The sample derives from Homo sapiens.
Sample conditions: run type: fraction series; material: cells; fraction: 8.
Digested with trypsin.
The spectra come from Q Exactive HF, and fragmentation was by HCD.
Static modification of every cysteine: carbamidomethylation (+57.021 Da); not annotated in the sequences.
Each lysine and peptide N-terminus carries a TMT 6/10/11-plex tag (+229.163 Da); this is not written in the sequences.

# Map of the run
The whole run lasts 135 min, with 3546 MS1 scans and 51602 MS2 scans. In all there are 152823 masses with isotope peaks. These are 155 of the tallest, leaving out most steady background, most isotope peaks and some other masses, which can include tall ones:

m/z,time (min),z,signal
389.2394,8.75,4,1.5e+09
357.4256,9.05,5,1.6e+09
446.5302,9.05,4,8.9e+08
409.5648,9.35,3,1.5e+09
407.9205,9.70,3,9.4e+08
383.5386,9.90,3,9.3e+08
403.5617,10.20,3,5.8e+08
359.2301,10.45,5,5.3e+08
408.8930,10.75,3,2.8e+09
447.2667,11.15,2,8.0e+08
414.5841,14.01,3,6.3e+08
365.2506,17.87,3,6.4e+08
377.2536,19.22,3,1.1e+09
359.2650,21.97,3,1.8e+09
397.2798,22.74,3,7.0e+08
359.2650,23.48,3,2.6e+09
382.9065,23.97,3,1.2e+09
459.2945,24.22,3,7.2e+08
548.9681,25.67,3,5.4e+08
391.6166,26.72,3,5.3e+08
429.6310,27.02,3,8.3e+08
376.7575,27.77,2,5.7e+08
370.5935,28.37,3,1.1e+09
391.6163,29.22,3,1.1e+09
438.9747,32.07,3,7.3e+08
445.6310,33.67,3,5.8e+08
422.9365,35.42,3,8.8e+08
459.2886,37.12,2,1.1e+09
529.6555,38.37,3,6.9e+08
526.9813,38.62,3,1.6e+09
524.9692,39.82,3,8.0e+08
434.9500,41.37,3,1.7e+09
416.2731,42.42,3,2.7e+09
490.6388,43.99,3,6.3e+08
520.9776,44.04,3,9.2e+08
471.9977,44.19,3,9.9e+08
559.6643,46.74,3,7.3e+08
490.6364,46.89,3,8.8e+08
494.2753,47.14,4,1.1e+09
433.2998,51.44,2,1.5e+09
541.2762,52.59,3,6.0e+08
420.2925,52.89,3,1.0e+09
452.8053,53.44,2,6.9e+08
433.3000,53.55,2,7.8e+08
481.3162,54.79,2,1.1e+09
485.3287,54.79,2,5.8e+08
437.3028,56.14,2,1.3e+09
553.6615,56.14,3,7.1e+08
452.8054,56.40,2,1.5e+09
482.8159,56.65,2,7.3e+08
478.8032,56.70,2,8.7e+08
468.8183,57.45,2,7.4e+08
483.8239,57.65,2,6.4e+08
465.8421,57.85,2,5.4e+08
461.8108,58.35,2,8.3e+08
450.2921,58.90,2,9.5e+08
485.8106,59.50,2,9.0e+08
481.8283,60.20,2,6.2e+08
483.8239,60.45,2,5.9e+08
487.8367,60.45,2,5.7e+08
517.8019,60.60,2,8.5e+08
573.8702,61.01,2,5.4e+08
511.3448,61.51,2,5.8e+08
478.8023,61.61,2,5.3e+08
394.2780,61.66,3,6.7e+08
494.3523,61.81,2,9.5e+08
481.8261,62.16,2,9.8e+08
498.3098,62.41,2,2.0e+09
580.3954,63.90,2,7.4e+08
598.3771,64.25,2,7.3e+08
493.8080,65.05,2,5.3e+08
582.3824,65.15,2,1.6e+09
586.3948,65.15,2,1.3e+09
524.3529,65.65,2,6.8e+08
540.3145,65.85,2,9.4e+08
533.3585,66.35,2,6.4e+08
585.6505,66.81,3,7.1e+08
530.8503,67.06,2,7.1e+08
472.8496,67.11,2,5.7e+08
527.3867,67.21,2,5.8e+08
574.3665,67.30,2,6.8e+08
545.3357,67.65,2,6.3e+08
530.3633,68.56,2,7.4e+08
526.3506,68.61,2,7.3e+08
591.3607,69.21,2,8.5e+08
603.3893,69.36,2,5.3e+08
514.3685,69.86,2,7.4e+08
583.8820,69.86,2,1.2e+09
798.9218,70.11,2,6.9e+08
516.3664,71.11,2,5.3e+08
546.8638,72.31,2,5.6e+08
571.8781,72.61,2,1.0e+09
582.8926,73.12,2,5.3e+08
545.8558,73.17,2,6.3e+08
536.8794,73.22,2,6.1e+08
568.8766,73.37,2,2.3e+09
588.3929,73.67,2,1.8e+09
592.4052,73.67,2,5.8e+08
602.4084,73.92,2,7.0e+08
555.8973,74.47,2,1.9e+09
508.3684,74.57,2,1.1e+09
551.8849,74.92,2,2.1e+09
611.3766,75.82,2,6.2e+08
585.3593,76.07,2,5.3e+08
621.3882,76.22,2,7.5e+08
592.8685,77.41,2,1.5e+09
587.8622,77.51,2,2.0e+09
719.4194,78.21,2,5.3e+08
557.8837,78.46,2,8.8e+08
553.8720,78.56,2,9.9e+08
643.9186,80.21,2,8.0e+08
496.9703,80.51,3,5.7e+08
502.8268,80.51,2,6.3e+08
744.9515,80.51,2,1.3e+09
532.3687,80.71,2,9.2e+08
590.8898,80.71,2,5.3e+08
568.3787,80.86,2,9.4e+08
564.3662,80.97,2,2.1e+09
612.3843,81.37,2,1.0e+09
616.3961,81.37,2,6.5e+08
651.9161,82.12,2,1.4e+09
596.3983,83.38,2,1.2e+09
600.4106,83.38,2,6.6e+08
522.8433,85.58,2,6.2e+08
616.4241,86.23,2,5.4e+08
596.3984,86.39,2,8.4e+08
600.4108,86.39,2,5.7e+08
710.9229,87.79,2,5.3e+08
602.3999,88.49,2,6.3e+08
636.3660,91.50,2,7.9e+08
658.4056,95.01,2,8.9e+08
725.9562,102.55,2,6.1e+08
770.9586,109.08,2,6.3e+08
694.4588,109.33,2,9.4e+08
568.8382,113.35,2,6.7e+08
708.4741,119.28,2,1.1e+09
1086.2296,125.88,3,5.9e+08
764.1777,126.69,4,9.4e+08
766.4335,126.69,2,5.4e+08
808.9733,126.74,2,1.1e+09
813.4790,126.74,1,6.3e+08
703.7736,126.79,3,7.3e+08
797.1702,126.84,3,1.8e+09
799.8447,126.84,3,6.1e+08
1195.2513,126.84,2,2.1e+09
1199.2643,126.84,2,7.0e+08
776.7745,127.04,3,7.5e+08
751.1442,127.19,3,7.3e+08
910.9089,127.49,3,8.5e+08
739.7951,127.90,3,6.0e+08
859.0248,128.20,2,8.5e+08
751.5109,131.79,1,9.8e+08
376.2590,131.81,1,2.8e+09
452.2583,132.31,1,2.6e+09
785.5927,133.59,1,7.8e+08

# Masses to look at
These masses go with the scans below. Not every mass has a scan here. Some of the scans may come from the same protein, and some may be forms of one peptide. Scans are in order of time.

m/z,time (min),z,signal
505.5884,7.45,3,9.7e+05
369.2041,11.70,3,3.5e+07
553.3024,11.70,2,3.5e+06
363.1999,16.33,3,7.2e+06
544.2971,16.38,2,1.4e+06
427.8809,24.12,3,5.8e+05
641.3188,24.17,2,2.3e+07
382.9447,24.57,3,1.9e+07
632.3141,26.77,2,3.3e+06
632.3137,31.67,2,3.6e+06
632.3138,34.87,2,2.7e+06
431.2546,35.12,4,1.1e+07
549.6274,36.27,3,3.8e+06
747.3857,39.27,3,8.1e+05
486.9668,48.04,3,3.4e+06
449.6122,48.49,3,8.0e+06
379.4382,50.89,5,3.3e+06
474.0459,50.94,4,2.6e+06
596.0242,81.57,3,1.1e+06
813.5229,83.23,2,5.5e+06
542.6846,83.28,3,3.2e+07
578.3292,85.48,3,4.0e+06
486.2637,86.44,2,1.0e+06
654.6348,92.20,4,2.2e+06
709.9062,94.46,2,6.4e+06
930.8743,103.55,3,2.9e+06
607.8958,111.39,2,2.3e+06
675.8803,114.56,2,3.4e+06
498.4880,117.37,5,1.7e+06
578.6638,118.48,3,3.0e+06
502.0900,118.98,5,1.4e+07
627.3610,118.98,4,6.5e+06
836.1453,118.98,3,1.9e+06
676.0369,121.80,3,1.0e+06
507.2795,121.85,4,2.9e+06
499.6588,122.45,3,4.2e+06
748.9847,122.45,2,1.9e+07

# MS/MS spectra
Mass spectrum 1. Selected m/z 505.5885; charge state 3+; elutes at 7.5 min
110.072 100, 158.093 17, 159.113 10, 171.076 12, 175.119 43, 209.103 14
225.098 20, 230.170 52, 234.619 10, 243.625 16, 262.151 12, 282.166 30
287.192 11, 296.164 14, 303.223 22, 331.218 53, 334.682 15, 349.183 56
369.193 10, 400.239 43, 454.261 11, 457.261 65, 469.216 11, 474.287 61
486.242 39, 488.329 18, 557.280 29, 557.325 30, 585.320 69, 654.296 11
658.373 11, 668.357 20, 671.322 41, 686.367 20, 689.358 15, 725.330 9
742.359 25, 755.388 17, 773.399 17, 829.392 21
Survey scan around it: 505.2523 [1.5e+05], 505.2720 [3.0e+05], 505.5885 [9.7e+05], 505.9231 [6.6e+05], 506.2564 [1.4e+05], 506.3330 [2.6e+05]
Peptide matches: unknown

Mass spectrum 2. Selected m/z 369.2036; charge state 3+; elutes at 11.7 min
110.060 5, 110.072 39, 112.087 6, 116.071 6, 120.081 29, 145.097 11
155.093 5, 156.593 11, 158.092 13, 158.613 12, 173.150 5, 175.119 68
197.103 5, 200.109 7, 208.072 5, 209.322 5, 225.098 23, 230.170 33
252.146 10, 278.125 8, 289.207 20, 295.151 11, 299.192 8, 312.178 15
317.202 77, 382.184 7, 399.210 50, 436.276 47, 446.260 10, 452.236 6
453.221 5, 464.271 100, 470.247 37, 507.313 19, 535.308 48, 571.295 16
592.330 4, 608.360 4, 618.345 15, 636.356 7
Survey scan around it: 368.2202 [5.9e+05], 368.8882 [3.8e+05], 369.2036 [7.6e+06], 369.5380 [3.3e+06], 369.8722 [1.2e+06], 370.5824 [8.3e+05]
Peptide matches:
1) SFATASHR, 0.99
Protein: Bcl-2-associated transcription factor 1 (BCLAF1, Q9NYF8)
Labelled peaks: y1+ at 175.12; y2+ at 312.18; y2++ at 156.59; y3+ at 399.21; y3++ at 200.11; y4+ at 470.25; y5+ at 571.30; b1+ at 317.20; b2+ at 464.27; b3+ at 535.31; b4+ at 636.36; y1-NH3+ at 158.09; y2-NH3+ at 295.15; y3-NH3+ at 382.18; y4-H2O+ at 452.24; y4-NH3+ at 453.22; b2-H2O+ at 446.26; b4-H2O+ at 618.35; a1+ at 289.21; a2+ at 436.28; a3+ at 507.31; a4+ at 608.36; int SH-CO at 197.10; int SH at 225.10; Imm-H at 110.07; Imm-R-NH3 at 112.09; Imm-F at 120.08; whole tag at 230.17

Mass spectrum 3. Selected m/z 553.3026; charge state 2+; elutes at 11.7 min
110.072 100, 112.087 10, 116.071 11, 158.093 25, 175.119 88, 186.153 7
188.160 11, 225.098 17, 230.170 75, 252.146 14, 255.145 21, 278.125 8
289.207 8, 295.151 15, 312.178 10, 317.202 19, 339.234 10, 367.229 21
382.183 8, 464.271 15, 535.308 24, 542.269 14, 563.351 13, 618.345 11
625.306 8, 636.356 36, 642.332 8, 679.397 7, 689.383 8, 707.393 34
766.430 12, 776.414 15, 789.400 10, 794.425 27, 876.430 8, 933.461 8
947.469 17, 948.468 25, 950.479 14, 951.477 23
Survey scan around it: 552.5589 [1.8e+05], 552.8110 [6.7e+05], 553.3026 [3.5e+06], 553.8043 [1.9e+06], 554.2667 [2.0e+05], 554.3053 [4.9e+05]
The same neutral mass as scan 2, at another charge and at about the same time. The peaks in common include scan 2's b1+, b2+, b3+, b4+, y1+ and y2+.
Peptide matches:
1) SFATASHR, 0.99
Protein: Bcl-2-associated transcription factor 1 (BCLAF1, Q9NYF8)
Labelled peaks: y1+ at 175.12; y2+ at 312.18; y6+ at 642.33; y7+ at 789.40; b1+ at 317.20; b2+ at 464.27; b3+ at 535.31; b4+ at 636.36; b5+ at 707.39; b6+ at 794.43; y1-NH3+ at 158.09; y2-NH3+ at 295.15; y3-NH3+ at 382.18; y6-NH3+ at 625.31; b4-H2O+ at 618.35; b5-H2O+ at 689.38; b6-H2O+ at 776.41; a1+ at 289.21; a5+ at 679.40; a6+ at 766.43; int SH at 225.10; Imm-H at 110.07; Imm-R-NH3 at 112.09; whole tag at 230.17

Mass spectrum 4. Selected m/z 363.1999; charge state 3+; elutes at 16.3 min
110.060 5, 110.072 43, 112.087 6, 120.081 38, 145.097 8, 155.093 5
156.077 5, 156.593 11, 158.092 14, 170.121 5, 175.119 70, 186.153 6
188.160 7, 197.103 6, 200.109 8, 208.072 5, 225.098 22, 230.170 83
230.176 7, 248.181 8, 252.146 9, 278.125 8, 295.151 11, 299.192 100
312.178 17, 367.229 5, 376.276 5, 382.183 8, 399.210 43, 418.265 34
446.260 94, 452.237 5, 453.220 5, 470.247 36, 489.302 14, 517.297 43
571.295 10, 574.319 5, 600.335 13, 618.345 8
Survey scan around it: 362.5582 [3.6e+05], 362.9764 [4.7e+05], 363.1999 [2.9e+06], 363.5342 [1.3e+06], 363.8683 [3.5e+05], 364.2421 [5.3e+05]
Compared with scan 2, the neutral mass is about 18.01 Da lighter. Shared peaks include that scan's y1+, y2+, y2++, y3+, y3++, y4+ and y5+. Shifted by that mass: scan 2's b1+ to 299.19, b2+ to 446.26, b3+ to 517.30, b4+ to 618.35.
Peptide matches:
1) S(-h2o)FATASHR, 0.90
Protein: Bcl-2-associated transcription factor 1 (BCLAF1, Q9NYF8)
Labelled peaks: y1+ at 175.12; y2+ at 312.18; y2++ at 156.59; y3+ at 399.21; y3++ at 200.11; y4+ at 470.25; y5+ at 571.30; b1+ at 299.19; b2+ at 446.26; b3+ at 517.30; b4+ at 618.35; y1-NH3+ at 158.09; y2-NH3+ at 295.15; y3-NH3+ at 382.18; y4-H2O+ at 452.24; y4-NH3+ at 453.22; b4-H2O+ at 600.34; a2+ at 418.27; a3+ at 489.30; int SH-CO at 197.10; int SH at 225.10; Imm-H at 110.07; Imm-R-NH3 at 112.09; Imm-F at 120.08; whole tag at 230.17

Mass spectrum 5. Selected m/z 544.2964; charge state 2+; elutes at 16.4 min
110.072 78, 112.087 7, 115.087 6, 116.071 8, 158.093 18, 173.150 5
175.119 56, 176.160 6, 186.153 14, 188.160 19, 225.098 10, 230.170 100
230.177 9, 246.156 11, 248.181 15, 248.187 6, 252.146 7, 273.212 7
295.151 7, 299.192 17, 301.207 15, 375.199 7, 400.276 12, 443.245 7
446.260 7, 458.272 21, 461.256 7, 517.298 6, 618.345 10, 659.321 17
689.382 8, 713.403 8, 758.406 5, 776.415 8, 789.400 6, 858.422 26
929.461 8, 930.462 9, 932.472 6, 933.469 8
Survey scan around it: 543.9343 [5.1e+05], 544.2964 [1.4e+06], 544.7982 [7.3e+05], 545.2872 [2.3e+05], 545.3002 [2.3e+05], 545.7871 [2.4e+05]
Same neutral mass as scan 4, at another charge and at about the same time. Recurring here: scan 4's b1+, b2+, b3+, b4+ and y1+.
Peptide matches:
1) S(-h2o)FATASHR, 0.90
Protein: Bcl-2-associated transcription factor 1 (BCLAF1, Q9NYF8)
Labelled peaks: y1+ at 175.12; y7+ at 789.40; b1+ at 299.19; b2+ at 446.26; b3+ at 517.30; b4+ at 618.35; b5+ at 689.38; b6+ at 776.42; y1-NH3+ at 158.09; y2-NH3+ at 295.15; b6-H2O+ at 758.41; Imm-H at 110.07; Imm-R-NH3 at 112.09; whole tag at 230.17

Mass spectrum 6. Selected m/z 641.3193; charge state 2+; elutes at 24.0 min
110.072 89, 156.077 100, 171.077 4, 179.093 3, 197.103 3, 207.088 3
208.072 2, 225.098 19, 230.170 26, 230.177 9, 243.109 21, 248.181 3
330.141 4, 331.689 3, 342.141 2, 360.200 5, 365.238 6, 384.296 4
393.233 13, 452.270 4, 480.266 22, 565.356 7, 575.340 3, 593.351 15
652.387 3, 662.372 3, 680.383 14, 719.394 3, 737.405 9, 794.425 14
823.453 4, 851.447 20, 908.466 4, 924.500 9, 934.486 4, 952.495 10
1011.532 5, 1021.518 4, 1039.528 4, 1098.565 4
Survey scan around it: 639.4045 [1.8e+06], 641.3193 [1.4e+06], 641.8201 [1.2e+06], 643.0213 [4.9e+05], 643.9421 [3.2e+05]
Peptide matches:
1) YSLSGGGTSSH, 0.99
Protein: Isoform A of Serine/threonine-protein kinase 24 (STK24, Q9Y6E0-2) (or a close relative)
Labelled peaks: y1+ at 156.08; y2+ at 243.11; y3+ at 330.14; b1+ at 393.23; b2+ at 480.27; b3+ at 593.35; b4+ at 680.38; b5+ at 737.41; b6+ at 794.43; b7+ at 851.45; b8+ at 952.50; b9+ at 1039.53; y2-H2O+ at 225.10; b3-H2O+ at 575.34; b4-H2O+ at 662.37; b5-H2O+ at 719.39; b8-H2O+ at 934.49; b9-H2O+ at 1021.52; a1+ at 365.24; a2+ at 452.27; a3+ at 565.36; a4+ at 652.39; a7+ at 823.45; a8+ at 924.50; a9+ at 1011.53; Imm-H at 110.07; whole tag at 230.17

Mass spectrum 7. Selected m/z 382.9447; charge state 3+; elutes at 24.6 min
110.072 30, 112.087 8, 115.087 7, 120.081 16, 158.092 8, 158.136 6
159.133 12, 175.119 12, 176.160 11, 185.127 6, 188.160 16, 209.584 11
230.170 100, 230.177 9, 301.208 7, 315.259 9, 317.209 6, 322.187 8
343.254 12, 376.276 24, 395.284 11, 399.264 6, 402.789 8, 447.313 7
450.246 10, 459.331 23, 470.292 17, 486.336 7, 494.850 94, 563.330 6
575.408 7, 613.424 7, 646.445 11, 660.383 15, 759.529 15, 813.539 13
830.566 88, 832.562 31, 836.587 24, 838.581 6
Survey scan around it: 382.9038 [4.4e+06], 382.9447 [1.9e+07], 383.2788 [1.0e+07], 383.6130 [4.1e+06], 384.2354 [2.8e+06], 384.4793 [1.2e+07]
Peptide matches: unassigned

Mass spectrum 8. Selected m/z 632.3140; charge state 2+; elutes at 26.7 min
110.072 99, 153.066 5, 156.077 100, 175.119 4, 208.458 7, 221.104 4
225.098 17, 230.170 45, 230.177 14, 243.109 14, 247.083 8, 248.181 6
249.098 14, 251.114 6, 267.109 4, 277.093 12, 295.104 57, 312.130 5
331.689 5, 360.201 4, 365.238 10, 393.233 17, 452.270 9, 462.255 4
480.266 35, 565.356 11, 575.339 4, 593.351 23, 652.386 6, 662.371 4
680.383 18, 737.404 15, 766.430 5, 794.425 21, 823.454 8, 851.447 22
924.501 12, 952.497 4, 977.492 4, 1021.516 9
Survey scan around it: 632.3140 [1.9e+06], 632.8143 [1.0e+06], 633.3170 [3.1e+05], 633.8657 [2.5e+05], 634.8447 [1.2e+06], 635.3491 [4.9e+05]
Compared with scan 6, the neutral mass is about 18.01 Da lighter. Shared peaks include scan 6's b3+, b4+, b5+, b6+, b7+, b8+, y1+ and y2+. Shifted by that mass: that scan's b9+ to 1021.52, y3+ to 312.13.
Peptide matches:
1) YSLSGGGTS(-h2o)SH, 0.75
2) YSLSGGGTSS(-h2o)H, 0.10
The peaks do not settle the modification site.
Protein: Isoform A of Serine/threonine-protein kinase 24 (STK24, Q9Y6E0-2) (or a close relative)
Labelled peaks for the leading candidate: y1+ at 156.08; y2+ at 243.11; y3+ at 312.13; b1+ at 393.23; b2+ at 480.27; b3+ at 593.35; b4+ at 680.38; b5+ at 737.40; b6+ at 794.43; b7+ at 851.45; b8+ at 952.50; b9+ at 1021.52; y2-H2O+ at 225.10; b2-H2O+ at 462.26; b3-H2O+ at 575.34; b4-H2O+ at 662.37; a1+ at 365.24; a2+ at 452.27; a3+ at 565.36; a4+ at 652.39; a6+ at 766.43; a7+ at 823.45; a8+ at 924.50; Imm-H at 110.07; whole tag at 230.17

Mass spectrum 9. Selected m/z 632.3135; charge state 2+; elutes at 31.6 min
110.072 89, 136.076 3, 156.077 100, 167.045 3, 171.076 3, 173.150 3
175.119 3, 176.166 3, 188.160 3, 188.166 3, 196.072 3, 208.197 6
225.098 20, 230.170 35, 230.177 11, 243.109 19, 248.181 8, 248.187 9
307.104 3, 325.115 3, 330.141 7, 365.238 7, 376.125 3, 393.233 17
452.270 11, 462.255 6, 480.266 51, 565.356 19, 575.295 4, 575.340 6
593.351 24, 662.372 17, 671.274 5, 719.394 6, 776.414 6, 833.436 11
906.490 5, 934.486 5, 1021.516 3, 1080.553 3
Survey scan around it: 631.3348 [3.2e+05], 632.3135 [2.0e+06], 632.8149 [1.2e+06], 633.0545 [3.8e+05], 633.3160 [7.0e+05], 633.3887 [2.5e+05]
Against scan 6, the neutral mass is about 18.01 Da lighter. Recurring here: scan 6's b1+, b2+, b3+, y1+, y2+ and y3+. Moved by the same mass: that scan's b4+ to 662.37, b5+ to 719.39, b6+ to 776.41, b7+ to 833.44, b8+ to 934.49.
Peptide matches:
1) YSLS(-h2o)GGGTSSH, 0.90
Protein: Isoform A of Serine/threonine-protein kinase 24 (STK24, Q9Y6E0-2) (or a close relative)
Labelled peaks: y1+ at 156.08; y2+ at 243.11; y3+ at 330.14; y8+ at 671.27; b1+ at 393.23; b2+ at 480.27; b3+ at 593.35; b4+ at 662.37; b5+ at 719.39; b6+ at 776.41; b7+ at 833.44; b8+ at 934.49; b9+ at 1021.52; y2-H2O+ at 225.10; b2-H2O+ at 462.26; b3-H2O+ at 575.34; a1+ at 365.24; a2+ at 452.27; a3+ at 565.36; a8+ at 906.49; Imm-H at 110.07; Imm-Y at 136.08; whole tag at 230.17

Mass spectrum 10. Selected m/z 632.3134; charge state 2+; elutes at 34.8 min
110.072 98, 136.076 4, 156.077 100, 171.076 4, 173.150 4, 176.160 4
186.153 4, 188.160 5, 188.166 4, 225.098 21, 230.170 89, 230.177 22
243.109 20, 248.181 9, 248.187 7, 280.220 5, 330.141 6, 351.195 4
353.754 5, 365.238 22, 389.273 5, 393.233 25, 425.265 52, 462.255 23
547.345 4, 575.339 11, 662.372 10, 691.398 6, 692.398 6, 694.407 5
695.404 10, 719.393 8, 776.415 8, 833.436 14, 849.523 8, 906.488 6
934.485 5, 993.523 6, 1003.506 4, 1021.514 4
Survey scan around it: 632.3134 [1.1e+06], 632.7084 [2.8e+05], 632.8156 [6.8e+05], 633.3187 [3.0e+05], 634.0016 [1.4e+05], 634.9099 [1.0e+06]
Same precursor as scan 9, but 3 min later. A modification may sit on another residue here, which would move the fragments between the two sites. Recurring here: scan 9's b5+, b6+, b7+, b8+, b9+, y1+, y2+ and y3+.
Peptide matches:
1) YS(-h2o)LSGGGTSSH, 0.90
Protein: Isoform A of Serine/threonine-protein kinase 24 (STK24, Q9Y6E0-2) (or a close relative)
Labelled peaks: y1+ at 156.08; y2+ at 243.11; y3+ at 330.14; b1+ at 393.23; b2+ at 462.26; b3+ at 575.34; b4+ at 662.37; b5+ at 719.39; b6+ at 776.42; b7+ at 833.44; b8+ at 934.49; b9+ at 1021.51; y2-H2O+ at 225.10; b9-H2O+ at 1003.51; a1+ at 365.24; a3+ at 547.35; a5+ at 691.40; a8+ at 906.49; a9+ at 993.52; Imm-H at 110.07; Imm-Y at 136.08; whole tag at 230.17

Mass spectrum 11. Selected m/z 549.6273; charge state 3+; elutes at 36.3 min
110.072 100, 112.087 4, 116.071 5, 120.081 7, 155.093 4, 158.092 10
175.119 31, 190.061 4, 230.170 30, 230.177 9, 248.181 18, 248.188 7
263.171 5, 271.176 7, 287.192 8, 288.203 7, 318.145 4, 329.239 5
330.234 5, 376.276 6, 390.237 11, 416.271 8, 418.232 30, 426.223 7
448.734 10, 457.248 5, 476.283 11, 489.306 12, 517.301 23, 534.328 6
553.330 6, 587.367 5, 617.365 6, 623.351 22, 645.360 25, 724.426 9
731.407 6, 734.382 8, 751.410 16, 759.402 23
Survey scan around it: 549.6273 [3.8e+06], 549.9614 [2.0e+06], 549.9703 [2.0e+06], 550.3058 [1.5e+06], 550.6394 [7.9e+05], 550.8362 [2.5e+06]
Peptide matches:
1) GMVQNHQFSTLR, 0.99
Protein: A-kinase anchor protein 17A (AKAP17A, Q02040)
Labelled peaks: y1+ at 175.12; y2+ at 288.20; y4+ at 476.28; y5+ at 623.35; y6+ at 751.41; b1+ at 287.19; b2+ at 418.23; b3+ at 517.30; b4+ at 645.36; b5+ at 759.40; b6++ at 448.73; y1-NH3+ at 158.09; y2-NH3+ at 271.18; y6-NH3+ at 734.38; a2+ at 390.24; a3+ at 489.31; a4+ at 617.37; a5+ at 731.41; Imm-H at 110.07; Imm-R-NH3 at 112.09; Imm-F at 120.08; whole tag at 230.17

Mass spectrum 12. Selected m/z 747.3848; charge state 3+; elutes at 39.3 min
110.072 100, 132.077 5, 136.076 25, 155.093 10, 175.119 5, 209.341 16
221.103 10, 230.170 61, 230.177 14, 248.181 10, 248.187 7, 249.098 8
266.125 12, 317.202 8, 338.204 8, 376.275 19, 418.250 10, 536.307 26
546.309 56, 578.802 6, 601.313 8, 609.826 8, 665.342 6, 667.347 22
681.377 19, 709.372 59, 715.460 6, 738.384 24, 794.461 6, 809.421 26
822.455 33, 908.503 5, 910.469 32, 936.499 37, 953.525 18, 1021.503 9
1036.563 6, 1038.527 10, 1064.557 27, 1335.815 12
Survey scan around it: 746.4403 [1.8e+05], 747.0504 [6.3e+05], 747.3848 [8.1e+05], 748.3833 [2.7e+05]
Peptide matches:
1) STQYLNQHQTAAMCK isolated at M+1, 0.99
Protein: Poly(ADP-ribose) glycohydrolase (PARG, Q86W56)
Labelled peaks: y1+ at 376.28; y2+ at 536.31; y3+ at 667.35; y4+ at 738.38; y5+ at 809.42; y6+ at 910.47; y7+ at 1038.53; b1+ at 317.20; b2+ at 418.25; b3+ at 546.31; b4+ at 709.37; b5+ at 822.46; b6+ at 936.50; b7+ at 1064.56; b8++ at 601.31; b9++ at 665.34; y7-NH3+ at 1021.50; a4+ at 681.38; a5+ at 794.46; a6+ at 908.50; a7+ at 1036.56; int QH at 266.13; Imm-H at 110.07; Imm-Y at 136.08; whole tag at 230.17

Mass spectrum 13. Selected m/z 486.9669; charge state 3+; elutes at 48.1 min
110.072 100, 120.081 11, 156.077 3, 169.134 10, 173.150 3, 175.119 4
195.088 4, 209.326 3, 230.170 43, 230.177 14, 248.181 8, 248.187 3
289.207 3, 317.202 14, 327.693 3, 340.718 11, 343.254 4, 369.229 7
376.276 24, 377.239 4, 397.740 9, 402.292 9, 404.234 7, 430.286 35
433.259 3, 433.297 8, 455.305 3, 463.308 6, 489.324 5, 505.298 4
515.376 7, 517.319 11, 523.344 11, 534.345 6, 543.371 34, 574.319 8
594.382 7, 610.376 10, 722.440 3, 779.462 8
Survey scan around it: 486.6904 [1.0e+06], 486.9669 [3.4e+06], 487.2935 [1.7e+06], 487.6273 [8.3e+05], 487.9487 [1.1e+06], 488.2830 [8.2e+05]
Peptide matches:
1) SIIHGGAAFK, 0.99
Protein: Partitioning defective 3 homolog B (PARD3B, Q8TEW8)
Labelled peaks: y1+ at 376.28; y2+ at 523.34; y3+ at 594.38; y5+ at 722.44; y6+ at 779.46; b1+ at 317.20; b2+ at 430.29; b3+ at 543.37; b4++ at 340.72; b5++ at 369.23; b6++ at 397.74; b7++ at 433.26; a1+ at 289.21; a2+ at 402.29; a3+ at 515.38; int HG at 195.09; Imm-H at 110.07; Imm-F at 120.08; whole tag at 230.17

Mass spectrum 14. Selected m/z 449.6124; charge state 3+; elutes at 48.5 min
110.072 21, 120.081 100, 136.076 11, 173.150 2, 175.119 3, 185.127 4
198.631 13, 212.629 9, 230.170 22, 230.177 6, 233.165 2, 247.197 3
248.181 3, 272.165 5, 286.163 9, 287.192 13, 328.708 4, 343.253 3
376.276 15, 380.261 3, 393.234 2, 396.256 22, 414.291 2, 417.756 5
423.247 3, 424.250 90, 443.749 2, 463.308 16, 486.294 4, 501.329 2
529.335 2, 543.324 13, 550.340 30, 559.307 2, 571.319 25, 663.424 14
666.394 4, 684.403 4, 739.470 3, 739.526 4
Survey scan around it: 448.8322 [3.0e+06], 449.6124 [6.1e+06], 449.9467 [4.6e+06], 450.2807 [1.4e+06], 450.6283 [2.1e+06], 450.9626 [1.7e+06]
Peptide matches:
1) GHFLLSSK, 0.99
Protein: E3 ubiquitin-protein ligase TRIM21 (TRIM21, P19474)
Labelled peaks: y1+ at 376.28; y2+ at 463.31; y3+ at 550.34; y4+ at 663.42; b1+ at 287.19; b2+ at 424.25; b2++ at 212.63; b3+ at 571.32; b3++ at 286.16; b4+ at 684.40; b4-H2O+ at 666.39; a2+ at 396.26; a3+ at 543.32; Imm-H at 110.07; Imm-F at 120.08; whole tag at 230.17

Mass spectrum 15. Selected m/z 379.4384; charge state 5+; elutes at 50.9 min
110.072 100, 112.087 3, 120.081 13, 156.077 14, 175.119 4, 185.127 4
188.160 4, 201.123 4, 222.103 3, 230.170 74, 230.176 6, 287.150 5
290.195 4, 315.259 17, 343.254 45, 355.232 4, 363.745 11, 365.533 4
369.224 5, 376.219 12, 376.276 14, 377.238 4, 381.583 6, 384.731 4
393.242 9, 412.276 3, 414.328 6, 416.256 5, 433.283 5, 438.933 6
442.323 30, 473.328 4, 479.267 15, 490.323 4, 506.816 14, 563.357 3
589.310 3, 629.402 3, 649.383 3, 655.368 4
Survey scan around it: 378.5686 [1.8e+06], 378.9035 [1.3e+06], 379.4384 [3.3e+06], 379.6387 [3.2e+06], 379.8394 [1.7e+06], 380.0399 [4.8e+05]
Peptide matches:
1) LVHGDIFRPPRK, 0.98
Protein: Transmembrane 9 superfamily member 2 (TM9SF2, Q99805)
Labelled peaks: y1+ at 376.28; y4++ at 363.75; y7+++ at 381.58; y9+++ at 438.93; b1+ at 343.25; b2+ at 442.32; b3++ at 290.20; b5++ at 376.22; y4-NH3++ at 355.23; y5-NH3++ at 433.28; y6-NH3++ at 506.82; y7-NH3++ at 563.36; y9-NH3++ at 649.38; a1+ at 315.26; a2+ at 414.33; Imm-H at 110.07; Imm-R-NH3 at 112.09; Imm-F at 120.08; whole tag at 230.17

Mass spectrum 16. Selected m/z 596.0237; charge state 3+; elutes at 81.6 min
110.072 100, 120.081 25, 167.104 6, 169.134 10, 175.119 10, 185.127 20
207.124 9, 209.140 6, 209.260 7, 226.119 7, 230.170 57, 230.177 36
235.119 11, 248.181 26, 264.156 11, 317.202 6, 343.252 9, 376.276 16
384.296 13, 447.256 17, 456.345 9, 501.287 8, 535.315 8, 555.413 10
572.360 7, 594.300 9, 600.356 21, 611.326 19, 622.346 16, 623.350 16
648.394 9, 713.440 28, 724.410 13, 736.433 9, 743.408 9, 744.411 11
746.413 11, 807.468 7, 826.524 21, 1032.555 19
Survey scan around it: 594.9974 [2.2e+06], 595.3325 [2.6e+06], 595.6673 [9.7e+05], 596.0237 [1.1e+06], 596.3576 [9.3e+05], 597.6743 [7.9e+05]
Peptide matches:
1) SPSVLLHVLPPQNR, 0.99
Protein: Partitioning defective 3 homolog B (PARD3B, Q8TEW8)
Labelled peaks: y1+ at 175.12; y5+ at 611.33; y6+ at 724.41; b1+ at 317.20; b3+ at 501.29; b4+ at 600.36; b5+ at 713.44; b6+ at 826.52; y5-NH3+ at 594.30; a4+ at 572.36; Imm-H at 110.07; whole tag at 230.17

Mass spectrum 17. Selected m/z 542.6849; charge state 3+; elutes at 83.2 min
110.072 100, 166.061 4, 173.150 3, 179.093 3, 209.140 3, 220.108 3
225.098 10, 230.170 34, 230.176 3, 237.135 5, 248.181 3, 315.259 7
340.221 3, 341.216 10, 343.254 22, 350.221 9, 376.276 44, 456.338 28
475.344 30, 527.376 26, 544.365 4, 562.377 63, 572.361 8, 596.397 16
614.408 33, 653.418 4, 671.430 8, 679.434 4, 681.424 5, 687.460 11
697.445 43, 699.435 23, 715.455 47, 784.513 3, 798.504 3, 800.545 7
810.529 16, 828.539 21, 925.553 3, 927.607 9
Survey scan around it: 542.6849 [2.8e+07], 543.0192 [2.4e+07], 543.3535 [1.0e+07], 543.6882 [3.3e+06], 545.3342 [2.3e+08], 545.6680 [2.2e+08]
Peptide matches:
1) LLASTLVHSVK, 0.99
Protein: Bcl-2-associated transcription factor 1 (BCLAF1, Q9NYF8)
Labelled peaks: y1+ at 376.28; y2+ at 475.34; y3+ at 562.38; y4+ at 699.44; y4++ at 350.22; y5+ at 798.50; b1+ at 343.25; b2+ at 456.34; b3+ at 527.38; b4+ at 614.41; b5+ at 715.46; b6+ at 828.54; b7+ at 927.61; y3-H2O+ at 544.37; y4-H2O+ at 681.42; y4-H2O++ at 341.22; b4-H2O+ at 596.40; b5-H2O+ at 697.45; b6-H2O+ at 810.53; a1+ at 315.26; a5+ at 687.46; a6+ at 800.55; int VH-CO at 209.14; int HS at 225.10; int VH at 237.14; Imm-H at 110.07; whole tag at 230.17

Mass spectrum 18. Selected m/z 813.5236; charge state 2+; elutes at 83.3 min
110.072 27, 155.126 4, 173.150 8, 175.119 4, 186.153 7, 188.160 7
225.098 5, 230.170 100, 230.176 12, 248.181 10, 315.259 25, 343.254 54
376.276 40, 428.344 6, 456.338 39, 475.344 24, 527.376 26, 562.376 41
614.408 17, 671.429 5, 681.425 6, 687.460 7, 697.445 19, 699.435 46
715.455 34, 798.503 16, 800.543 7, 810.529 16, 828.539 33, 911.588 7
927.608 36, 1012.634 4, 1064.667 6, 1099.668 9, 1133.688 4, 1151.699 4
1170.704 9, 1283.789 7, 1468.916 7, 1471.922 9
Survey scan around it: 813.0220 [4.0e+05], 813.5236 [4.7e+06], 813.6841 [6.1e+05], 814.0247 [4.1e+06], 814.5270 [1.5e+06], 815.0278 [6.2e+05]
Same neutral mass as scan 17, at another charge and at about the same time. The peaks in common include that scan's b5+, b6+, b7+, y1+, y2+, y3+, y4+ and y5+.
Peptide matches:
1) LLASTLVHSVK, 0.99
Protein: Bcl-2-associated transcription factor 1 (BCLAF1, Q9NYF8)
Labelled peaks: y1+ at 376.28; y2+ at 475.34; y3+ at 562.38; y4+ at 699.44; y5+ at 798.50; y6+ at 911.59; y7+ at 1012.63; y8+ at 1099.67; y9+ at 1170.70; y10+ at 1283.79; b1+ at 343.25; b2+ at 456.34; b3+ at 527.38; b4+ at 614.41; b5+ at 715.46; b6+ at 828.54; b7+ at 927.61; b8+ at 1064.67; b9+ at 1151.70; y4-H2O+ at 681.43; b5-H2O+ at 697.45; b6-H2O+ at 810.53; b9-H2O+ at 1133.69; a1+ at 315.26; a2+ at 428.34; a5+ at 687.46; a6+ at 800.54; int HS at 225.10; Imm-H at 110.07; whole tag at 230.17

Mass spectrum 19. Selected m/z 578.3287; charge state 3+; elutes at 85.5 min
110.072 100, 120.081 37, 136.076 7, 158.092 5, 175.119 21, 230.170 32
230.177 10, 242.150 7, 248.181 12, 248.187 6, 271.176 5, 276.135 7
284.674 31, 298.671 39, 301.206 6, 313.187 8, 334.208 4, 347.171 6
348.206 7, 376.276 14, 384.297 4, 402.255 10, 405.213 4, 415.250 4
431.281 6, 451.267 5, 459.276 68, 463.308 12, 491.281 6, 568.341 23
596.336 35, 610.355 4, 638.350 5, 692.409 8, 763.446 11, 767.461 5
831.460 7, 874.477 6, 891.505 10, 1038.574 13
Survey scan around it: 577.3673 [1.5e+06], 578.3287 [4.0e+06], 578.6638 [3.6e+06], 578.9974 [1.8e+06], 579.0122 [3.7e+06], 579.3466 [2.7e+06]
Peptide matches:
1) ATGHVFQALQYLR, 0.99
Protein: TATA-binding protein-associated factor 172 (BTAF1, O14981)
Labelled peaks: y1+ at 175.12; y3+ at 451.27; y5+ at 692.41; y6+ at 763.45; y7+ at 891.51; y8+ at 1038.57; b1+ at 301.21; b2+ at 402.26; b3+ at 459.28; b4+ at 596.34; b4++ at 298.67; b5++ at 348.21; y1-NH3+ at 158.09; y2-NH3+ at 271.18; y7-NH3+ at 874.48; a3+ at 431.28; a4+ at 568.34; int LQ at 242.15; int FQ at 276.14; int QAL at 313.19; int FQA at 347.17; int LQY at 405.21; Imm-H at 110.07; Imm-F at 120.08; Imm-Y at 136.08; whole tag at 230.17

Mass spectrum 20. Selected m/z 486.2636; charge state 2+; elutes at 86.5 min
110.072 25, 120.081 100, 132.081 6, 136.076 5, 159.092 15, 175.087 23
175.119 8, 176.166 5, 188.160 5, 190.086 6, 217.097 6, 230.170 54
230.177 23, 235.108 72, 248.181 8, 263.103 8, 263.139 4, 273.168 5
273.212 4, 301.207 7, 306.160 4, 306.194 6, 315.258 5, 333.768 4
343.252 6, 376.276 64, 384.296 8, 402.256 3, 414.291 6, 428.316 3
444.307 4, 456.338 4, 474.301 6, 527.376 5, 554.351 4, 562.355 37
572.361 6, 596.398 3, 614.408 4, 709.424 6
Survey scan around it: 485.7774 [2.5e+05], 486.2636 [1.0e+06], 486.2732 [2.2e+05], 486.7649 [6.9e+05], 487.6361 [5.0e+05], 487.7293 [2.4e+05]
Peptide matches: unidentified

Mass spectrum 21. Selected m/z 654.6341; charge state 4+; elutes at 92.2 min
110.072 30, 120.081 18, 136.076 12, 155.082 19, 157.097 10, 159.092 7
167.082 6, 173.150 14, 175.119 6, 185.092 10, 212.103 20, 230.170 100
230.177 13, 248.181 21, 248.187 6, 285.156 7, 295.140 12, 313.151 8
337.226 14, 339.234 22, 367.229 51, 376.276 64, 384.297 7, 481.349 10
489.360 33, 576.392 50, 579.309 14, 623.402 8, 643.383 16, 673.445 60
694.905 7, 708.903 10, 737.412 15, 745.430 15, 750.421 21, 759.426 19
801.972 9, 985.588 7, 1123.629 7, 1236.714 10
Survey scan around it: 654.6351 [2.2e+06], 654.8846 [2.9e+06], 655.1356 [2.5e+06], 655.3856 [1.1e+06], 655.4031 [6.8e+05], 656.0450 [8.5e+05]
Peptide matches:
1) HPDLVRPLQMTIPGGTPSLK, 0.99
Protein: Constitutive coactivator of peroxisome proliferator-activated receptor gamma (FAM120B, Q96EK7)
Labelled peaks: y1+ at 376.28; y2+ at 489.36; y3+ at 576.39; y4+ at 673.45; y4++ at 337.23; y8+ at 985.59; b1+ at 367.23; b3+ at 579.31; b9++ at 643.38; b10++ at 708.90; b11++ at 759.43; a1+ at 339.23; int PG at 155.08; int PS-CO at 157.10; int PS-H2O at 167.08; int PS at 185.09; int PGG at 212.10; int PGGT at 313.15; Imm-H at 110.07; whole tag at 230.17

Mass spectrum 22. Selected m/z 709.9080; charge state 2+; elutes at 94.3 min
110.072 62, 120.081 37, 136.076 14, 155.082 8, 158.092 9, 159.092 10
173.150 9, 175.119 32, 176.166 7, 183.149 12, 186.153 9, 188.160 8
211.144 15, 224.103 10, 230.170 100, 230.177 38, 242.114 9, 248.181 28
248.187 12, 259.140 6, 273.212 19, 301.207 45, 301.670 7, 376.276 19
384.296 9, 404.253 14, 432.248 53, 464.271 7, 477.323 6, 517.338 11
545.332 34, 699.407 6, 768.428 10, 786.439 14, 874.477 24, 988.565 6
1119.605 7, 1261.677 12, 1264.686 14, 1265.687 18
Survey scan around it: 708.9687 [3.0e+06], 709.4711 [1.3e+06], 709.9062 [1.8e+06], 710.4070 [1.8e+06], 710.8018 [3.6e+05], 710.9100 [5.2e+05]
Peptide matches:
1) AMLPGSPLFTR, 0.99
Protein: RelA-associated inhibitor (PPP1R13L, Q8WUF5)
Labelled peaks: y1+ at 175.12; y8+ at 874.48; b1+ at 301.21; b2+ at 432.25; b3+ at 545.33; b5+ at 699.41; b6+ at 786.44; y1-NH3+ at 158.09; y2-NH3+ at 259.14; b6-H2O+ at 768.43; a1+ at 273.21; a2+ at 404.25; a3+ at 517.34; int PG at 155.08; int LP-CO at 183.15; int LP at 211.14; int PGS-H2O at 224.10; int PGS at 242.11; Imm-F at 120.08; whole tag at 230.17

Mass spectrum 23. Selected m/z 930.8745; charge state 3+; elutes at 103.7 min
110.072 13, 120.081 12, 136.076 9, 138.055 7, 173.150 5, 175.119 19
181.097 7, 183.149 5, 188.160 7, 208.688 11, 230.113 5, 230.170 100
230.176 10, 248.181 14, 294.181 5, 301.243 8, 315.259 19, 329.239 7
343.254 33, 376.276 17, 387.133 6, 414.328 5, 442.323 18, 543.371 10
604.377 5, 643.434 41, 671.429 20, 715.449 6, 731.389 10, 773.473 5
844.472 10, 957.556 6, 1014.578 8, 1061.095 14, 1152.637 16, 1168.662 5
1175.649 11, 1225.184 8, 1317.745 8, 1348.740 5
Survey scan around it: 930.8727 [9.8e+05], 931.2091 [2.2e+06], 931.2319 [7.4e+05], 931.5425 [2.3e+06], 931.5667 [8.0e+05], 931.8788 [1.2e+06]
Peptide matches:
1) LVTQPTLLSATAGRPSGSTPLGPLAR, 0.60
Protein: AT-rich interactive domain-containing protein 3B (ARID3B, Q8IVW6), if the peptide is right
Labelled peaks: y1+ at 175.12; y12+ at 1152.64; b1+ at 343.25; b2+ at 442.32; b3+ at 543.37; b4+ at 671.43; y14-NH3+ at 1348.74; a1+ at 315.26; a2+ at 414.33; a4+ at 643.43; int TAG at 230.11; whole tag at 230.17

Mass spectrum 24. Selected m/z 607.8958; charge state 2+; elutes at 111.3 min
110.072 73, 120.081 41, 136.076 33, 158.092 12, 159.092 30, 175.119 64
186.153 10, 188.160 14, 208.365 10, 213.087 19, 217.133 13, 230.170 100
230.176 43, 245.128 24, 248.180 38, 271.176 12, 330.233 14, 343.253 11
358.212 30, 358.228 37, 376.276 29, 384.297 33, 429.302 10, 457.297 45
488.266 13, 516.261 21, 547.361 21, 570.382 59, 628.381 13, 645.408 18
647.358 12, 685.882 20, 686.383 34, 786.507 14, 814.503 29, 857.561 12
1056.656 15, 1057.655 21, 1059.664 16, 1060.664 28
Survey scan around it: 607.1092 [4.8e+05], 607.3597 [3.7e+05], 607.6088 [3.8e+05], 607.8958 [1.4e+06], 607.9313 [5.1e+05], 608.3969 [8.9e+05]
Peptide matches:
1) QVLPFLLR, 0.99
Protein: TATA-binding protein-associated factor 172 (BTAF1, O14981)
Labelled peaks: y1+ at 175.12; y5+ at 645.41; y7+ at 857.56; b1+ at 358.23; b2+ at 457.30; b3+ at 570.38; b5+ at 814.50; y1-NH3+ at 158.09; y2-NH3+ at 271.18; y5-NH3+ at 628.38; a1+ at 330.23; a2+ at 429.30; a5+ at 786.51; int LPF at 358.21; Imm-F at 120.08; whole tag at 230.17

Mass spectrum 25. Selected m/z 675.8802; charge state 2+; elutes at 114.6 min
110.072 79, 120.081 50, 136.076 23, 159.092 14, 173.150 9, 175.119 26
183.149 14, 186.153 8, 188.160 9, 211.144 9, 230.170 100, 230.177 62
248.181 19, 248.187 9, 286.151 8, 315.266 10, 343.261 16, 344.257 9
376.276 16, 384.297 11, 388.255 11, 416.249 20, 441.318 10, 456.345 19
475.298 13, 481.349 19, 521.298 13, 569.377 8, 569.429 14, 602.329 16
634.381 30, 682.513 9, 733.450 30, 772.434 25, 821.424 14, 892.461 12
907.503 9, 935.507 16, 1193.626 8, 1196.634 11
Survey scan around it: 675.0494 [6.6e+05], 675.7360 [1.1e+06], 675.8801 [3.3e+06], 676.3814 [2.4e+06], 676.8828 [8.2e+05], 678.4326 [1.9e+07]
Peptide matches:
1) WWIGYLQR, 0.99
Protein: Inactive ubiquitin thioesterase OTULINL (OTULINL, Q9NUU6)
Labelled peaks: y1+ at 175.12; b1+ at 416.25; b2+ at 602.33; b4+ at 772.43; b5+ at 935.51; y2-NH3+ at 286.15; a1+ at 388.26; a5+ at 907.50; Imm-Y at 136.08; Imm-W at 159.09; whole tag at 230.17

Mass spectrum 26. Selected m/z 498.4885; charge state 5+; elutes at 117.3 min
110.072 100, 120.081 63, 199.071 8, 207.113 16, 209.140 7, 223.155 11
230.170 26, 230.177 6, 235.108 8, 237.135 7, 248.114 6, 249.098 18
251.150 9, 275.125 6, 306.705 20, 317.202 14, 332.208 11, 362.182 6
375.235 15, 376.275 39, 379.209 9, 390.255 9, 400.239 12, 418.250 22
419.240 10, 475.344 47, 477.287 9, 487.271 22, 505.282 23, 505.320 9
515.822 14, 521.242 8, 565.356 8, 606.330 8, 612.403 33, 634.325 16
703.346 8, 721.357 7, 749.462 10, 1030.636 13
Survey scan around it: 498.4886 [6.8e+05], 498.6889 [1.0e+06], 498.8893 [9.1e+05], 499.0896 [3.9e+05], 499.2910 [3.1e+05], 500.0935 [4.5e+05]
Peptide matches:
1) STSESFIQHIVS(-h2o)LVHHVK, 0.85
Protein: Bcl-2-associated transcription factor 1 (BCLAF1, Q9NYF8)
Labelled peaks: y1+ at 376.28; y2+ at 475.34; y3+ at 612.40; y3++ at 306.71; y4+ at 749.46; y4++ at 375.24; y7+ at 1030.64; y7++ at 515.82; y8++ at 565.36; b1+ at 317.20; b2+ at 418.25; b3+ at 505.28; b4+ at 634.33; b5+ at 721.36; b2-H2O+ at 400.24; b3-H2O+ at 487.27; b5-H2O+ at 703.35; a2+ at 390.26; a3+ at 477.29; a4+ at 606.33; int SF-CO at 207.11; int VH-CO at 209.14; int HI-CO at 223.16; int SF at 235.11; int VH at 237.14; int HI at 251.15; int HH at 275.13; int IQH at 379.21; int HIVS(-h2o) at 419.24; Imm-H at 110.07; Imm-F at 120.08; whole tag at 230.17

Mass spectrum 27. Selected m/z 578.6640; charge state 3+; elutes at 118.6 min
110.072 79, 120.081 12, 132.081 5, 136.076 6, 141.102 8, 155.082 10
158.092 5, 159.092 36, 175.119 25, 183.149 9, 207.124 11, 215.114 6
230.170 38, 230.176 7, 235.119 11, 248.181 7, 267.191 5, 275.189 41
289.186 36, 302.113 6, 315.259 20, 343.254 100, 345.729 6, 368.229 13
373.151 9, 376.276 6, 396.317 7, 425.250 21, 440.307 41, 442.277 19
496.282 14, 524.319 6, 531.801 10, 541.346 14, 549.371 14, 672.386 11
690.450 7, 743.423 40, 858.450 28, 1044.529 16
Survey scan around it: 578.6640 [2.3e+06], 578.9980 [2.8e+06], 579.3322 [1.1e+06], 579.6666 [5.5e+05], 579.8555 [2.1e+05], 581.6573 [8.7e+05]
Peptide matches:
1) LPHLWDAMVGPLR, 0.99
Protein: TATA-binding protein-associated factor 172 (BTAF1, O14981)
Labelled peaks: y1+ at 175.12; y4+ at 442.28; y5+ at 541.35; y6+ at 672.39; y7+ at 743.42; y8+ at 858.45; y9+ at 1044.53; b1+ at 343.25; b2+ at 440.31; b3++ at 289.19; b4+ at 690.45; b4++ at 345.73; b6++ at 496.28; b7++ at 531.80; y1-NH3+ at 158.09; y3-NH3+ at 368.23; y4-NH3+ at 425.25; y5-NH3+ at 524.32; a1+ at 315.26; a3+ at 549.37; int GP at 155.08; int PH-CO at 207.12; int PH at 235.12; int WD at 302.11; int WDA at 373.15; Imm-H at 110.07; Imm-W at 159.09; whole tag at 230.17

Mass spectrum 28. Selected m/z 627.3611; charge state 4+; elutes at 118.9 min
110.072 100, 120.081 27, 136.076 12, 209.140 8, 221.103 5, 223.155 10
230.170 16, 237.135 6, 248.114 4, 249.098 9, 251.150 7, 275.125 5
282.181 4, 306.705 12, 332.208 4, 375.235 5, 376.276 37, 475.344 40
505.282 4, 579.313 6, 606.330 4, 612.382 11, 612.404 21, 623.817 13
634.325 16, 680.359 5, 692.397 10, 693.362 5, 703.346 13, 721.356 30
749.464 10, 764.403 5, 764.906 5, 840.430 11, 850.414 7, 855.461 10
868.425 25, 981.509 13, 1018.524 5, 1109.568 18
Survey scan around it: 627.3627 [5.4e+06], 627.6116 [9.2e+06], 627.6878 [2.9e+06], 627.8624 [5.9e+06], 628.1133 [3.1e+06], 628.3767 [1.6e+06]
Compared with scan 26, this peptide measures about 18.01 Da heavier. Recurring here: scan 26's b4+, b5+, y1+, y2+, y3+, y3++, y4+ and y4++.
Peptide matches:
1) STSESFIQHIVSLVHHVK, 0.99
Protein: Bcl-2-associated transcription factor 1 (BCLAF1, Q9NYF8)
Labelled peaks: y1+ at 376.28; y2+ at 475.34; y3+ at 612.40; y3++ at 306.71; y4+ at 749.46; y4++ at 375.24; b3+ at 505.28; b4+ at 634.33; b5+ at 721.36; b6+ at 868.43; b7+ at 981.51; b8+ at 1109.57; b9++ at 623.82; b10++ at 680.36; b5-H2O+ at 703.35; b6-H2O+ at 850.41; b12-H2O++ at 764.40; a4+ at 606.33; a5+ at 693.36; a6+ at 840.43; int VH-CO at 209.14; int HI-CO at 223.16; int VH at 237.14; int HI at 251.15; int HH at 275.13; Imm-H at 110.07; Imm-F at 120.08; whole tag at 230.17; b12-H2O++ 13C at 764.91
Another precursor seems to contribute: YWLYYLHPVLQR/3 at m/z 627.35, with b2+ at 579.31; y5+ at 612.38; b3+ at 692.40; b4+ at 855.46; b5+ at 1018.52

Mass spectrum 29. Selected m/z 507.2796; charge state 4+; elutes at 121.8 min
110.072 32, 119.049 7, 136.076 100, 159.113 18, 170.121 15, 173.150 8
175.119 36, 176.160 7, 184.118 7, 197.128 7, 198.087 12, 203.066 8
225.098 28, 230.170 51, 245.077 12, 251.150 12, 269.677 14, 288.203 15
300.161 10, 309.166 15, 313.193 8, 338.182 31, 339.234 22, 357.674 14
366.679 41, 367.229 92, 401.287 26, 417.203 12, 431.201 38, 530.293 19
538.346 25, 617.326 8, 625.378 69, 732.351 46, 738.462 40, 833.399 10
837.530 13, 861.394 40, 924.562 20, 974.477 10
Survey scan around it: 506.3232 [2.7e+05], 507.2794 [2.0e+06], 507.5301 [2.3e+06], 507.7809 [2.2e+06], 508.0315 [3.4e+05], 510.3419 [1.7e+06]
Peptide matches:
1) HYSDELQSVISHLLR, 0.99
Protein: Sorting nexin-4 (SNX4, O95219)
Labelled peaks: y1+ at 175.12; y2+ at 288.20; y3+ at 401.29; y4+ at 538.35; y4++ at 269.68; y5+ at 625.38; y5++ at 313.19; y6+ at 738.46; y7+ at 837.53; y8+ at 924.56; b1+ at 367.23; b1++ at 184.12; b2+ at 530.29; b3+ at 617.33; b3++ at 309.17; b4+ at 732.35; b4++ at 366.68; b5+ at 861.39; b5++ at 431.20; b6+ at 974.48; b3-H2O++ at 300.16; b4-H2O++ at 357.67; a1+ at 339.23; a5+ at 833.40; int SD at 203.07; int SH at 225.10; int DE at 245.08; int HL at 251.15; int ISH at 338.18; Imm-H at 110.07; Imm-Y at 136.08; whole tag at 230.17

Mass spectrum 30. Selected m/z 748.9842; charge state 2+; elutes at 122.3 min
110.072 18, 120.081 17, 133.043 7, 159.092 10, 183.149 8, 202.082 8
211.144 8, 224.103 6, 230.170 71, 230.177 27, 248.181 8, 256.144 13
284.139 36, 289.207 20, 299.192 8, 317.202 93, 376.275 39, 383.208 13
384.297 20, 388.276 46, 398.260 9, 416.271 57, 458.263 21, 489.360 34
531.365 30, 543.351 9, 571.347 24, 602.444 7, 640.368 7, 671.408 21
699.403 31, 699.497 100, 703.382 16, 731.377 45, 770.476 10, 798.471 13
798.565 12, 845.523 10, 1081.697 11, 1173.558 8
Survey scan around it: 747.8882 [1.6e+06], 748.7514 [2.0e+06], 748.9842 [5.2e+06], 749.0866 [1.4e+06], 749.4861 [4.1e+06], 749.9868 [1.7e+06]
Peptide matches:
1) SVPWVPILK, 0.99
Protein: Sialin (SLC17A5, Q9NRA2)
Labelled peaks: y1+ at 376.28; y2+ at 489.36; y3+ at 602.44; y4+ at 699.50; y5+ at 798.57; y7+ at 1081.70; b1+ at 317.20; b2+ at 416.27; b4+ at 699.40; b5+ at 798.47; b2-H2O+ at 398.26; a1+ at 289.21; a2+ at 388.28; a4+ at 671.41; a5+ at 770.48; int PI-CO at 183.15; int PI at 211.14; int PW-CO at 256.14; int PW at 284.14; int VPW at 383.21; Imm-W at 159.09; whole tag at 230.17

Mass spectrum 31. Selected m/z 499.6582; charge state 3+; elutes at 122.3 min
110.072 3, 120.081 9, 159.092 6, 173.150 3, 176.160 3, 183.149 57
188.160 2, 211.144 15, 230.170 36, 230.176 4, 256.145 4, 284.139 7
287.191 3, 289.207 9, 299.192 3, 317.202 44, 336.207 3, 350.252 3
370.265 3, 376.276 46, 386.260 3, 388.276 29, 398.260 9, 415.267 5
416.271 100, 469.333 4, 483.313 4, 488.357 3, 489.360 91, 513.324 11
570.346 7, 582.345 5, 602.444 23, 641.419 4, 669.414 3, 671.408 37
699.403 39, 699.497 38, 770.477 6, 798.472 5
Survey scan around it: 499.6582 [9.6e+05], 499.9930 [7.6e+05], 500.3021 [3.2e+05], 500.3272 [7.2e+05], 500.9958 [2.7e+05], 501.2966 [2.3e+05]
Same neutral mass as scan 30, at another charge and at about the same time. Recurring here: that scan's b1+, b2+, b4+, b5+, y1+, y2+, y3+ and y4+.
Peptide matches:
1) SVPWVPILK, 0.99
Protein: Sialin (SLC17A5, Q9NRA2)
Labelled peaks: y1+ at 376.28; y2+ at 489.36; y3+ at 602.44; y4+ at 699.50; y4++ at 350.25; b1+ at 317.20; b2+ at 416.27; b3+ at 513.32; b4+ at 699.40; b5+ at 798.47; b2-H2O+ at 398.26; a1+ at 289.21; a2+ at 388.28; a4+ at 671.41; a5+ at 770.48; int PI-CO at 183.15; int PI at 211.14; int PW-CO at 256.15; int PW at 284.14; Imm-W at 159.09; whole tag at 230.17

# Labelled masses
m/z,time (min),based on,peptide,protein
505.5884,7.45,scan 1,not assigned,-
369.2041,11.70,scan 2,SFATASHR,BCLAF1
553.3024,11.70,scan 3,SFATASHR,BCLAF1
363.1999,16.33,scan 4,S(-h2o)FATASHR,BCLAF1
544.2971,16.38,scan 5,S(-h2o)FATASHR,BCLAF1
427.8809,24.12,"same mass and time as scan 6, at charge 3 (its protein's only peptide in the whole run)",YSLSGGGTSSH,STK24 (or a close relative) (rests on one peptide)
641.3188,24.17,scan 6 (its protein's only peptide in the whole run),YSLSGGGTSSH,STK24 (or a close relative) (rests on one peptide)
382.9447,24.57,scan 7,not assigned,-
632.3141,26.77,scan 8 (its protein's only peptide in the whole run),YSLSGGGTS(-h2o)SH (site uncertain),STK24 (or a close relative) (rests on one peptide)
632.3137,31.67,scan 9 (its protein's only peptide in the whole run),YSLS(-h2o)GGGTSSH,STK24 (or a close relative) (rests on one peptide)
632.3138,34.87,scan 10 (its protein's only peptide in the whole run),YS(-h2o)LSGGGTSSH,STK24 (or a close relative) (rests on one peptide)
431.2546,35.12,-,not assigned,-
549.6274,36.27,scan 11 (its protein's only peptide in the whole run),GMVQNHQFSTLR,AKAP17A (rests on one peptide)
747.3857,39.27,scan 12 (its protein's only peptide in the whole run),STQYLNQHQTAAMCK isolated at M+1,PARG (rests on one peptide)
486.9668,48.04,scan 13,SIIHGGAAFK,PARD3B
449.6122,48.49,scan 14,GHFLLSSK,TRIM21
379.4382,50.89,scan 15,LVHGDIFRPPRK,TM9SF2
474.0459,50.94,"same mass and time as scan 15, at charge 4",LVHGDIFRPPRK,TM9SF2
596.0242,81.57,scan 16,SPSVLLHVLPPQNR,PARD3B
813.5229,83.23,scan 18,LLASTLVHSVK,BCLAF1
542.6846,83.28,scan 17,LLASTLVHSVK,BCLAF1
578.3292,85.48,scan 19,ATGHVFQALQYLR,BTAF1
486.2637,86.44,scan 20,not assigned,-
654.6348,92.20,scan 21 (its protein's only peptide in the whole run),HPDLVRPLQMTIPGGTPSLK,FAM120B (rests on one peptide)
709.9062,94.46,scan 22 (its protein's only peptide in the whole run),AMLPGSPLFTR,PPP1R13L (rests on one peptide)
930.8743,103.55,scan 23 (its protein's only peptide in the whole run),LVTQPTLLSATAGRPSGSTPLGPLAR (uncertain),"ARID3B, if the peptide is right (rests on one peptide)"
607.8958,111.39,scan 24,QVLPFLLR,BTAF1
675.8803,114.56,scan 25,WWIGYLQR,OTULINL
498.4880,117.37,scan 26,STSESFIQHIVS(-h2o)LVHHVK,BCLAF1
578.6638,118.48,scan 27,LPHLWDAMVGPLR,BTAF1
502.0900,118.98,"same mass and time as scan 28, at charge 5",STSESFIQHIVSLVHHVK,BCLAF1
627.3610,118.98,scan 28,STSESFIQHIVSLVHHVK,BCLAF1
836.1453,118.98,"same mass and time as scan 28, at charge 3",STSESFIQHIVSLVHHVK,BCLAF1
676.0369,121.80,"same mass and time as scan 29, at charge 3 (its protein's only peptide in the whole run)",HYSDELQSVISHLLR,SNX4 (rests on one peptide)
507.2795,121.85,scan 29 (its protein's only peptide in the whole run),HYSDELQSVISHLLR,SNX4 (rests on one peptide)
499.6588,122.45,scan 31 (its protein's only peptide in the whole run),SVPWVPILK,SLC17A5 (rests on one peptide)
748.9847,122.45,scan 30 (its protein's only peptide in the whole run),SVPWVPILK,SLC17A5 (rests on one peptide)

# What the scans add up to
- Scans 2, 3, 4, 5, 17, 18, 26 and 28: 3 peptides of Bcl-2-associated transcription factor 1 (BCLAF1, Q9NYF8). These scans cover residues 422-429, 570-580 and 600-617 of its 920 residues.
- Scans 13 and 16: 2 peptides of Partitioning defective 3 homolog B (PARD3B, Q8TEW8). These scans cover residues 280-293 and 531-540 of its 1205 residues.
- Scans 19, 24 and 27: 3 peptides of TATA-binding protein-associated factor 172 (BTAF1, O14981). These scans cover residues 1046-1058, 1495-1502 and 1564-1576 of its 1849 residues.